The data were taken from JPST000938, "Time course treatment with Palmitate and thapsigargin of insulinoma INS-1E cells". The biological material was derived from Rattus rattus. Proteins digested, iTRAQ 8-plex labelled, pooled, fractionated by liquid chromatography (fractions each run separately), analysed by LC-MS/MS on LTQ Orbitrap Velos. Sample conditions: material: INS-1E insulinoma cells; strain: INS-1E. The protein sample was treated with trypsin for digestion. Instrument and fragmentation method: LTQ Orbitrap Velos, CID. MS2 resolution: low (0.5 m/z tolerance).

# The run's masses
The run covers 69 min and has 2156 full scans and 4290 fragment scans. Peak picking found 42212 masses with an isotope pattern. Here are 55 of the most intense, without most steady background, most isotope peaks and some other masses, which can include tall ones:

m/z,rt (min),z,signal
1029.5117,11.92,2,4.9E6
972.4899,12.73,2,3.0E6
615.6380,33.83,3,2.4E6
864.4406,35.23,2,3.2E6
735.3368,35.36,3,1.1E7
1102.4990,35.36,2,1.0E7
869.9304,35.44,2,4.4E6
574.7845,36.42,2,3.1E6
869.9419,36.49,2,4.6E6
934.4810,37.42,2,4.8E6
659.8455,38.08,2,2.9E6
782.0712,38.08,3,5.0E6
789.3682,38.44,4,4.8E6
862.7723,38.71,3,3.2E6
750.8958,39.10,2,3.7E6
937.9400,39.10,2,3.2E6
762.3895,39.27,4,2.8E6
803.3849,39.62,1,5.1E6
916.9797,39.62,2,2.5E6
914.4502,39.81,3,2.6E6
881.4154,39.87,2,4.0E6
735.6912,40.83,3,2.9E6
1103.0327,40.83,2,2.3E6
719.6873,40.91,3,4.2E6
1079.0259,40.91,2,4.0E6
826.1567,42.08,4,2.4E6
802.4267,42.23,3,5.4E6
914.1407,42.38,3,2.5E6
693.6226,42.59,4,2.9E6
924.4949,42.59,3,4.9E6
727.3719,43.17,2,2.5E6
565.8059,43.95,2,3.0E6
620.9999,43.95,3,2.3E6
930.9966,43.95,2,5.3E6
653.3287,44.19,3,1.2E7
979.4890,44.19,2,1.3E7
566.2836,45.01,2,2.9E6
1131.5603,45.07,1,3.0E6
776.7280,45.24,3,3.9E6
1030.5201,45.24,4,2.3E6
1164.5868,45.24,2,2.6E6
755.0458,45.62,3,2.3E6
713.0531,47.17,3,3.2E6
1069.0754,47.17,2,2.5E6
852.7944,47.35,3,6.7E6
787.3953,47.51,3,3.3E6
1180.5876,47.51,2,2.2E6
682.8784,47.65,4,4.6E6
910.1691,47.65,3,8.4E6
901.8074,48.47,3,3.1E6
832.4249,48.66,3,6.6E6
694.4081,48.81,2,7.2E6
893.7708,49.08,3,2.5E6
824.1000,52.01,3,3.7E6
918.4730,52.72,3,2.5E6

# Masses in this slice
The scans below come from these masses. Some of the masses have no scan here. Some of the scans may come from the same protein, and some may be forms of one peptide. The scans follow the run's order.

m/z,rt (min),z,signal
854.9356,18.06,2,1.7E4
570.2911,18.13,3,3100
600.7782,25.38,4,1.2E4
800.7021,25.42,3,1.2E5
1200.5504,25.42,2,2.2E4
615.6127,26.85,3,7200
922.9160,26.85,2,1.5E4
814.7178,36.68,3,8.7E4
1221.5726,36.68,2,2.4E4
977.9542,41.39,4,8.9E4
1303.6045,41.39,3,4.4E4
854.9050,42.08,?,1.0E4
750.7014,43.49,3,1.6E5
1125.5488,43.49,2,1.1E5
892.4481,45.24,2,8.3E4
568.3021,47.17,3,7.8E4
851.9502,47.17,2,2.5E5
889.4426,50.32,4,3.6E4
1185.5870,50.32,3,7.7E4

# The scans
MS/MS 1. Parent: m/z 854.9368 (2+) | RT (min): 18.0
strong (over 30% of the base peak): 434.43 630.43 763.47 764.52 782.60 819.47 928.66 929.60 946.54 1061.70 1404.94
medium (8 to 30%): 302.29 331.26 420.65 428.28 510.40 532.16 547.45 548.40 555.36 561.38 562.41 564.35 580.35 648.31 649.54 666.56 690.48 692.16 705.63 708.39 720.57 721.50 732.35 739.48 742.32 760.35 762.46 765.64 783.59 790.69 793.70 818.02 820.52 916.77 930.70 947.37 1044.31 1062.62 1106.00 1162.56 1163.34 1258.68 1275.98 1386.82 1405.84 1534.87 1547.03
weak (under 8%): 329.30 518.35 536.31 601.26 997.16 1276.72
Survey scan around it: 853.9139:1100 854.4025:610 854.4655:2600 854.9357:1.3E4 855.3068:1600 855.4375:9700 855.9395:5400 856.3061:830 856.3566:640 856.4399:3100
Top hit: [iTRAQ8plex]-ELTN[Deamidated]QQEASVER
Confidence in the match: 0.85
Not ruled out: [iTRAQ8plex]-ELTNQQ[Deamidated]EASVER, 0.10
Localization is not certain.
Protein: Dynactin subunit 1 (Dctn1, P28023, Rattus norvegicus)
Fragment matches, taking the likeliest candidate: b1 434.43 | b2 547.45 | y5 561.38 | y5 isotope 562.41 | b3-H2O 630.43 | y6 690.48 | b4 763.47 | b4 isotope 764.52 | y8 946.54 | y8 isotope 947.37 | y9 1061.70 | y9 isotope 1062.62 | y10 1162.56 | y11-NH3 1258.68 | b10 1405.84 | b11 1534.87

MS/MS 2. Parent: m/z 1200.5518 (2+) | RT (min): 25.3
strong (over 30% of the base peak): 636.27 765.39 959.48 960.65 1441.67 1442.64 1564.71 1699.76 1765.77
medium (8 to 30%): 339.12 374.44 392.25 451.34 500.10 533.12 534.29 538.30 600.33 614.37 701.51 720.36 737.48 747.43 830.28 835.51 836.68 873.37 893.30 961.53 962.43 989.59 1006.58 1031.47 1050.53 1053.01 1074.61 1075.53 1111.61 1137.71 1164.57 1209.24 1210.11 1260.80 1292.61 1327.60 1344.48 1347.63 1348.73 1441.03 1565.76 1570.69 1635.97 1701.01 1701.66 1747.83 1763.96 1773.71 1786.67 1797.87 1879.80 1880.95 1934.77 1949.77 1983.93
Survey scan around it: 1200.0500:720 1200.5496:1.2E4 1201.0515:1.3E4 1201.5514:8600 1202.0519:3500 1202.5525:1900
Top hit: [iTRAQ8plex]-SEDEAGC[Carbamidomethyl]SSVDEESYK[iTRAQ8plex]
Confidence in the match: 0.99
Protein: Arginine/serine-rich coiled-coil protein 2 (Rsrc2, Q5PQR4, Rattus norvegicus)
Fragment matches: b1 392.25 | y1 451.34 | y2 614.37 | b3 636.27 | y3 701.51 | a4 737.48 | b4-H2O 747.43 | b4 765.39 | y4 830.28 | b6 893.30 | y5 959.48 | y5 isotope 960.65 | y6 1074.61 | y8 1260.80 | y9 1347.63 | b11 1441.67 | b11 isotope 1442.64 | y11 1564.71 | y11 isotope 1565.76 | b12 1570.69 | y12 1635.97 | b13 1699.76 | y13-NH3 1747.83 | b14 1786.67 | y14 1879.80 | y14 isotope 1880.95 | b15 1949.77

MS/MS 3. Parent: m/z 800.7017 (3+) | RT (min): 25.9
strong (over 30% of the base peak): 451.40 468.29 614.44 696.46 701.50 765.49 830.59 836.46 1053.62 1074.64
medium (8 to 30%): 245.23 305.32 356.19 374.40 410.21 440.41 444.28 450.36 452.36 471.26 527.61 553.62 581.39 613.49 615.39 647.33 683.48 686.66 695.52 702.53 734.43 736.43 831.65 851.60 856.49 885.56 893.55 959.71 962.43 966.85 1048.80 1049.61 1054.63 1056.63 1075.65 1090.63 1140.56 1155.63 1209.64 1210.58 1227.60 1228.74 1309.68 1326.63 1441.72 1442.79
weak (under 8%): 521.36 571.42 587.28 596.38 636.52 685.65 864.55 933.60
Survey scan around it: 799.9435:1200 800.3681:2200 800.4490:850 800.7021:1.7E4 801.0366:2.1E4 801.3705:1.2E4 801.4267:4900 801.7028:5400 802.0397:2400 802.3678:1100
Same neutral mass as scan 2, in a different charge state. Shared peaks include scan 2's b6, b11, y1, y2, y3, y4, y5 and y6.
Top hit: [iTRAQ8plex]-SEDEAGC[Carbamidomethyl]SSVDEESYK[iTRAQ8plex]
Confidence in the match: 0.99
Protein: Arginine/serine-rich coiled-coil protein 2 (Rsrc2, Q5PQR4, Rattus norvegicus)
Fragment matches: y1 451.40 | y1 isotope 452.36 | b2 521.36 | y7++ 587.28 | y2-H2O 596.38 | y2 614.44 | y2 isotope 615.39 | b3 636.52 | y3-H2O 683.48 | y3 701.50 | y3 isotope 702.53 | b4 765.49 | y4 830.59 | y4 isotope 831.65 | b5 836.46 | b6 893.55 | y5 959.71 | b7 1053.62 | b7 isotope 1054.63 | y6-H2O 1056.63 | y6 1074.64 | y6 isotope 1075.65 | b8 1140.56 | y7-H2O 1155.63 | b9-H2O 1209.64 | b9-H2O isotope 1210.58 | b9 1227.60 | b10 1326.63 | b11 1441.72 | b11 isotope 1442.79

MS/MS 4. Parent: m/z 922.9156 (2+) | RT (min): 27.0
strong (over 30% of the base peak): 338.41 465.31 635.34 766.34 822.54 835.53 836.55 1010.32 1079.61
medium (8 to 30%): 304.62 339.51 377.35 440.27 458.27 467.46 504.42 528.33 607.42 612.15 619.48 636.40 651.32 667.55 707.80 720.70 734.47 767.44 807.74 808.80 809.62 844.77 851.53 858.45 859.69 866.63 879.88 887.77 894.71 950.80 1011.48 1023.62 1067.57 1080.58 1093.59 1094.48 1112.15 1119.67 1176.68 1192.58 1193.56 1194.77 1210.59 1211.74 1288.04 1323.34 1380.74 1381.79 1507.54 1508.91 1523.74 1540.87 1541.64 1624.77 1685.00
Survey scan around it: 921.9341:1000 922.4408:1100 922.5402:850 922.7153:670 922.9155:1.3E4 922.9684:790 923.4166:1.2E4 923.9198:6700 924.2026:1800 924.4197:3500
Top hit: [iTRAQ8plex]-C[Carbamidomethyl]GEDEDTVPAEYR
Confidence in the match: 0.99
Protein: Calpastatin (Cast, P27321, Rattus norvegicus)
Fragment matches: y2 338.41 | b1 465.31 | y3 467.46 | b2-H2O 504.42 | y5 635.34 | y5 isotope 636.40 | b3 651.32 | y6 734.47 | b4 766.34 | b4 isotope 767.44 | y7 835.53 | y7 isotope 836.55 | b6 1010.32 | b6 isotope 1011.48 | y9 1079.61 | y9 isotope 1080.58 | b7-H2O 1093.59 | y10-H2O 1176.68 | b8-H2O 1192.58 | b8-H2O isotope 1193.56 | b8 1210.59 | y12 1380.74 | y12 isotope 1381.79 | b11 1507.54

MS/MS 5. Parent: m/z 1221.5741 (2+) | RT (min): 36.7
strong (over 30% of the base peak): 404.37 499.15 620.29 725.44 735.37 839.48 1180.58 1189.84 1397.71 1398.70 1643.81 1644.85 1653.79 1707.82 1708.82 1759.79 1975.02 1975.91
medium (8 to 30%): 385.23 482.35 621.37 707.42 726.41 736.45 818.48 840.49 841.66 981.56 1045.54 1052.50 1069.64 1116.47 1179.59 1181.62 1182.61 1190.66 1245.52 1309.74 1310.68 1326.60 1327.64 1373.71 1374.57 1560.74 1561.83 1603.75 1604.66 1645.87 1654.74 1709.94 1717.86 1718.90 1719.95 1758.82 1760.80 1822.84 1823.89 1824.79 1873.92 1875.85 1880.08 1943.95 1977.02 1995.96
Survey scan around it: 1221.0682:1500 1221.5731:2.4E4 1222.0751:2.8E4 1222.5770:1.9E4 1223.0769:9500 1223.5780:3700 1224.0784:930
Top hit: [iTRAQ8plex]-VTDDM[Oxidation]YAEQTENPENPLR
Confidence in the match: 0.99
Protein: Glutamine-rich 1 (Qrich1, A0A8I6AW46, Rattus norvegicus)
Fragment matches: y3 385.23 | b1 404.37 | y4-NH3 482.35 | y4 499.15 | b3 620.29 | b3 isotope 621.37 | a4 or y6-H2O 707.42 | y6 725.44 | y6 isotope 726.41 | b4 735.37 | b4 isotope 736.45 | y7 839.48 | y7 isotope 840.49 | b6 1045.54 | y9-NH3 1052.50 | y9 1069.64 | b7 1116.47 | y10-H2O 1179.59 | y10-NH3 1180.58 | y10-NH3 isotope 1181.62 | b8 1245.52 | y11 1326.60 | y11 isotope 1327.64 | b9 1373.71 | y12 1397.71 | y12 isotope 1398.70 | y13 1560.74 | b11 1603.75 | b11 isotope 1604.66 | y14 1707.82 | y14 isotope 1708.82 | b12 1717.86 | b12 isotope 1718.90 | y15 1822.84 | y15 isotope 1823.89 | b14 1943.95

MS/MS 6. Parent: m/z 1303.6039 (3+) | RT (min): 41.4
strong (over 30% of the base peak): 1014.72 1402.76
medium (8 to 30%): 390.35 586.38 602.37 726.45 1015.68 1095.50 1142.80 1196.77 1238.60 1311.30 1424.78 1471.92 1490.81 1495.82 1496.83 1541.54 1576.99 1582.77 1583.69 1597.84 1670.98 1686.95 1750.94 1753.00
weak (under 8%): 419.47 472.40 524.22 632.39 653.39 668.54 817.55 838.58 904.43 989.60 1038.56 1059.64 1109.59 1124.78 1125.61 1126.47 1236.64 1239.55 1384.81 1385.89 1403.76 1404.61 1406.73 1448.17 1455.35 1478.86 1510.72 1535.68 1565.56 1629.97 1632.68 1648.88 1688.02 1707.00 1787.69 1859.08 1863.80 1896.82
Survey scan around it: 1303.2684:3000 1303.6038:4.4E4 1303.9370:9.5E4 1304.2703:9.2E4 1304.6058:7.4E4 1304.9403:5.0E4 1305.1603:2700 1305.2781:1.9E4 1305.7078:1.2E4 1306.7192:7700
Top hit: [iTRAQ8plex]-GGEELDGFEGEASSTSM[Oxidation]ISGASSPYQPTTEPVSQR
Confidence in the match: 0.90
Protein: CKLF-like MARVEL transmembrane domain containing 4 (Cmtm4, A0ABK0L8K2, Rattus norvegicus)
Fragment matches: y3 390.35 | b2 419.47 | y4-NH3 472.40 | y5 586.38 | y11++ 653.39 | y9 1014.72 | y9 isotope 1015.68 | b18++ 1059.64 | b8 1109.59 | y10-H2O 1124.78 | y10-NH3 1125.61 | y10-NH3 isotope 1126.47 | y10 1142.80 | b9 1238.60 | b9 isotope 1239.55 | y12 1402.76 | y12 isotope 1403.76 | b11-H2O 1406.73 | b11 1424.78 | b26++ 1448.17 | y13-H2O 1471.92 | b12 1495.82 | b27++ 1496.83 | y14 1576.99 | b13 1582.77 | b13 isotope 1583.69 | b29++ 1597.84 | y15-H2O 1629.97 | y16-H2O 1686.95 | y16-H2O isotope 1688.02 | b15-H2O 1753.00 | b34-H2O++ 1859.08

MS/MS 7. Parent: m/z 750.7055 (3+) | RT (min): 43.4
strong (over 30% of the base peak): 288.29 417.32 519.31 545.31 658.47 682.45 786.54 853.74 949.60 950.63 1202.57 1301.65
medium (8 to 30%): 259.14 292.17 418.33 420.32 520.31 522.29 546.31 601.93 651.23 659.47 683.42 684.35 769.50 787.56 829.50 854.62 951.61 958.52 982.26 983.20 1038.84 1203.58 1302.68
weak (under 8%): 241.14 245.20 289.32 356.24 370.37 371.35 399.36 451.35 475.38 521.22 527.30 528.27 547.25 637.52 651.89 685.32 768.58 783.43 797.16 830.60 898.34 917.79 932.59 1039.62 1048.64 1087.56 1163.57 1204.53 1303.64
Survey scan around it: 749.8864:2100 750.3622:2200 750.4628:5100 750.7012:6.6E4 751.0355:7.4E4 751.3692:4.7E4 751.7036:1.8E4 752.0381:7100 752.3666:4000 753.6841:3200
Top hit: [iTRAQ8plex]-DVYM[Oxidation]EEDVYQLQELR
Confidence in the match: 0.90
Protein: Microtubule crosslinking factor 2 (Mtcl2, A0A8I5ZZ05, Rattus norvegicus)
Fragment matches: y2 288.29 | y3-H2O 399.36 | y3 417.32 | y3 isotope 418.33 | b1 420.32 | y7++ 475.38 | b2 519.31 | b2 isotope 520.31 | y4-H2O 527.30 | y4-NH3 528.27 | y4 545.31 | y4 isotope 546.31 | b7++ 601.93 | b8++ 651.23 | y5 658.47 | y5 isotope 659.47 | b3 682.45 | b3 isotope 683.42 | y6-H2O 768.58 | y6-NH3 769.50 | y6 786.54 | y6 isotope 787.56 | b10++ 797.16 | b4 829.50 | b4 isotope 830.60 | b11++ 853.74 | y7-NH3 932.59 | y7 949.60 | y7 isotope 950.63 | b5 958.52 | b13++ 982.26 | b14++ 1038.84 | y8 1048.64 | b6 1087.56 | y9 1163.57 | b7 1202.57 | b7 isotope 1203.58 | b8 1301.65 | b8 isotope 1302.68

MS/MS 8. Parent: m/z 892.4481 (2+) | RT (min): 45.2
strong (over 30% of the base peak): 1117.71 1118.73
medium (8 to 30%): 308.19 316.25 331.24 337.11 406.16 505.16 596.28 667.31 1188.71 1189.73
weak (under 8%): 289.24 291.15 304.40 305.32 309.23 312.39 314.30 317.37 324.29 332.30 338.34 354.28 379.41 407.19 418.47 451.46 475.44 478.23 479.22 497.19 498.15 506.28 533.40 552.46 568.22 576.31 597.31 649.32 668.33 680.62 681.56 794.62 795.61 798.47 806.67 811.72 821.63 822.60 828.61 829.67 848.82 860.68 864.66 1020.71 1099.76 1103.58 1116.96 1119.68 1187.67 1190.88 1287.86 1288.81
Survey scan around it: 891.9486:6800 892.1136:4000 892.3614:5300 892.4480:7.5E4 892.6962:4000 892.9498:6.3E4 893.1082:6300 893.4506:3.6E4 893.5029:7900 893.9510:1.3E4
Top hit: [Acetyl]-M[Oxidation]FC[Carbamidomethyl]VAPPELETK[iTRAQ8plex]
Confidence in the match: 0.99
Protein: Phosphoribosyl pyrophosphate synthase-associated protein 2 (Prpsap2, O08618, Rattus norvegicus)
Fragment matches: b2 337.11 | b3 497.19 | b3 isotope 498.15 | y2 552.46 | a4 568.22 | b4 596.28 | b4 isotope 597.31 | b5 667.31 | b5 isotope 668.33 | y3 681.56 | y4 794.62 | y6 1020.71 | y7-H2O 1099.76 | b9 1103.58 | y7 1117.71 | y7 isotope 1118.73 | y8 1188.71 | y8 isotope 1189.73

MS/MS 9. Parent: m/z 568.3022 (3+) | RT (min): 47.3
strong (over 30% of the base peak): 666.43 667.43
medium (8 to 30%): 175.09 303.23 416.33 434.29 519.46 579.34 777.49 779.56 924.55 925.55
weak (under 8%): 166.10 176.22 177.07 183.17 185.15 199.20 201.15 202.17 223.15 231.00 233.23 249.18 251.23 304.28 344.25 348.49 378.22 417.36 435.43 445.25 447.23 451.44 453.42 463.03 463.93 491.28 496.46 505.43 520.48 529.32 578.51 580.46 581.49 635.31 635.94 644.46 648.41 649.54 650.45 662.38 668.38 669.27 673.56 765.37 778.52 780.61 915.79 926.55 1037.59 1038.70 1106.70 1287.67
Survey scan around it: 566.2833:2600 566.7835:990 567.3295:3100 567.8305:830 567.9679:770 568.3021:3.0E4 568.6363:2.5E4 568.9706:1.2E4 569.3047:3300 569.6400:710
Top hit: [iTRAQ8plex]-ELN[Deamidated]DFISYLQR
Confidence in the match: 0.98
Protein: Protein disulfide-isomerase A3 (Pdia3, P11598, Rattus norvegicus)
Fragment matches: y1 175.09 | y2 303.23 | y3 416.33 | y3 isotope 417.36 | b1 434.29 | b1 isotope 435.43 | b5++ 463.03 | b6++ or a2 519.46 | y4 579.34 | y4 isotope 580.46 | y5-H2O 648.41 | y5 666.43 | y5 isotope 667.43 | b4 777.49 | b4 isotope 778.52 | y6 779.56 | y6 isotope 780.61 | b5 924.55 | b5 isotope 925.55 | b6 1037.59 | b6 isotope 1038.70 | b7-H2O 1106.70 | b8 1287.67

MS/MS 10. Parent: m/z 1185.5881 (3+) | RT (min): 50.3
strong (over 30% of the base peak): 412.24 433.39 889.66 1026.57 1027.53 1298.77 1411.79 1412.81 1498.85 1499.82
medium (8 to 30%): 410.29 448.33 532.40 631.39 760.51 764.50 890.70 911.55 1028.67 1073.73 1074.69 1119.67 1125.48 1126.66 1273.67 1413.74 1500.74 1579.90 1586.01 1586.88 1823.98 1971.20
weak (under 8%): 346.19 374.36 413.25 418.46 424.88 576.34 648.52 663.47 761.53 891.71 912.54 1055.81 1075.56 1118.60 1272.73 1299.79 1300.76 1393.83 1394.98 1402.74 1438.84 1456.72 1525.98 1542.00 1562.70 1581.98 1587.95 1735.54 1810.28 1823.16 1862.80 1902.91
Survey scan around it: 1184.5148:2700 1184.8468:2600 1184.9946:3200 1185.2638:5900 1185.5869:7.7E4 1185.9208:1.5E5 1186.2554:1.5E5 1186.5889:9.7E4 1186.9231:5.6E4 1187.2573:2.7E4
Top hit: [iTRAQ8plex]-QVVEEPSPQLPADQFSPEFVDFTSQC[Carbamidomethyl]LR
Confidence in the match: 0.99
Protein: mitogen-activated protein kinase kinase (Map2k3, F7EXM7, Rattus norvegicus)
Fragment matches: b1 433.39 | y3 448.33 | b2 532.40 | y4 576.34 | b3 631.39 | y5 663.47 | b4 760.51 | b4 isotope 761.53 | y6 764.50 | b5 889.66 | b5 isotope 890.70 | y7 911.55 | y7 isotope 912.54 | y8 1026.57 | y8 isotope 1027.53 | b7 1073.73 | y9 1125.48 | y9 isotope 1126.66 | y10 1272.73 | b9 1298.77 | b9 isotope 1299.79 | b10-H2O 1393.83 | b10-H2O isotope 1394.98 | b10 1411.79 | b10 isotope 1412.81 | y12 1498.85 | y12 isotope 1499.82 | b12 1579.90 | y13 1586.01 | b14 1823.16 | b14 isotope 1823.98

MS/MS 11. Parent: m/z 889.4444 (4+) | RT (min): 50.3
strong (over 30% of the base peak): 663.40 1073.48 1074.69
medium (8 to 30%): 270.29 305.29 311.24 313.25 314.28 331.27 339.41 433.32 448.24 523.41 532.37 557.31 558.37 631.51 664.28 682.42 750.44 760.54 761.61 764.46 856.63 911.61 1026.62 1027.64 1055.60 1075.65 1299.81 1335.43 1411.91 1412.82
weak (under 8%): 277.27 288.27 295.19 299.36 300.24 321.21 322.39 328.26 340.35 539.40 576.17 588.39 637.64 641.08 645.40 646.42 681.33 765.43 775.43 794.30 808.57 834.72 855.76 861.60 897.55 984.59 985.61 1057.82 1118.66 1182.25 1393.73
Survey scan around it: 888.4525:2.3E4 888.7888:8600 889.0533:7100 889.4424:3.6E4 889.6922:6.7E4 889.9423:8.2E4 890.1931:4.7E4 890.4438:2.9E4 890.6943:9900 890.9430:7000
Same neutral mass as scan 10, at another charge and at about the same time. Recurring here: scan 10's b4, b7, b10, y3, y5, y6, y7 and y8.
Top hit: [iTRAQ8plex]-QVVEEPSPQLPADQFSPEFVDFTSQC[Carbamidomethyl]LR
Confidence in the match: 0.90
Protein: mitogen-activated protein kinase kinase (Map2k3, F7EXM7, Rattus norvegicus)
Fragment matches: y2-H2O 270.29 | y2 288.27 | b1 433.32 | y3 448.24 | b2 532.37 | b3 631.51 | y5-H2O 645.40 | y5-NH3 646.42 | y5 663.40 | y5 isotope 664.28 | b4 760.54 | b4 isotope 761.61 | y6 764.46 | y6 isotope 765.43 | a5 861.60 | y7 911.61 | y8 1026.62 | y8 isotope 1027.64 | b7-H2O 1055.60 | b7 1073.48 | b10 1411.91 | b10 isotope 1412.82

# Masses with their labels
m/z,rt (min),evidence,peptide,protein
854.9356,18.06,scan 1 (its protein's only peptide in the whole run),[iTRAQ8plex]-ELTN[Deamidated]QQEASVER (site uncertain),Dctn1 (rests on one peptide)
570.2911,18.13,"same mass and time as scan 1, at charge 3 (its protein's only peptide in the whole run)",[iTRAQ8plex]-ELTN[Deamidated]QQEASVER (site uncertain),Dctn1 (rests on one peptide)
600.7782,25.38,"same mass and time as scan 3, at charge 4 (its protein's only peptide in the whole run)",[iTRAQ8plex]-SEDEAGC[Carbamidomethyl]SSVDEESYK[iTRAQ8plex],Rsrc2 (rests on one peptide)
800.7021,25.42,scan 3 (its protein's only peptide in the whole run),[iTRAQ8plex]-SEDEAGC[Carbamidomethyl]SSVDEESYK[iTRAQ8plex],Rsrc2 (rests on one peptide)
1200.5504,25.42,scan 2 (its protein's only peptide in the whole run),[iTRAQ8plex]-SEDEAGC[Carbamidomethyl]SSVDEESYK[iTRAQ8plex],Rsrc2 (rests on one peptide)
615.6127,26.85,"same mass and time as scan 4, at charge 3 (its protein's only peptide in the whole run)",[iTRAQ8plex]-C[Carbamidomethyl]GEDEDTVPAEYR,Cast (rests on one peptide)
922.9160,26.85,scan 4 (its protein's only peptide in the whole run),[iTRAQ8plex]-C[Carbamidomethyl]GEDEDTVPAEYR,Cast (rests on one peptide)
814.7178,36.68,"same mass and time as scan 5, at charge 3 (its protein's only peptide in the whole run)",[iTRAQ8plex]-VTDDM[Oxidation]YAEQTENPENPLR,Qrich1 (rests on one peptide)
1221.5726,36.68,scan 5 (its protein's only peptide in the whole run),[iTRAQ8plex]-VTDDM[Oxidation]YAEQTENPENPLR,Qrich1 (rests on one peptide)
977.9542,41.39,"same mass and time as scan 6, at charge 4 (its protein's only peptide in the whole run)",[iTRAQ8plex]-GGEELDGFEGEASSTSM[Oxidation]ISGASSPYQPTTEPVSQR,Cmtm4 (rests on one peptide)
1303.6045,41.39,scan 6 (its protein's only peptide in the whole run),[iTRAQ8plex]-GGEELDGFEGEASSTSM[Oxidation]ISGASSPYQPTTEPVSQR,Cmtm4 (rests on one peptide)
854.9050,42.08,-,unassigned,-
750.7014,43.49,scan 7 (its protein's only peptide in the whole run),[iTRAQ8plex]-DVYM[Oxidation]EEDVYQLQELR,Mtcl2 (rests on one peptide)
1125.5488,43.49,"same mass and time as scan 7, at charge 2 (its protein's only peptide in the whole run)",[iTRAQ8plex]-DVYM[Oxidation]EEDVYQLQELR,Mtcl2 (rests on one peptide)
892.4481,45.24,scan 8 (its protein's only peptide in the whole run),[Acetyl]-M[Oxidation]FC[Carbamidomethyl]VAPPELETK[iTRAQ8plex],Prpsap2 (rests on one peptide)
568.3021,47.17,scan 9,[iTRAQ8plex]-ELN[Deamidated]DFISYLQR,Pdia3
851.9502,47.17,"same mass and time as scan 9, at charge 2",[iTRAQ8plex]-ELN[Deamidated]DFISYLQR,Pdia3
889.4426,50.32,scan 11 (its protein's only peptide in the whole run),[iTRAQ8plex]-QVVEEPSPQLPADQFSPEFVDFTSQC[Carbamidomethyl]LR,Map2k3 (rests on one peptide)
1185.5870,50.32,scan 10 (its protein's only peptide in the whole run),[iTRAQ8plex]-QVVEEPSPQLPADQFSPEFVDFTSQC[Carbamidomethyl]LR,Map2k3 (rests on one peptide)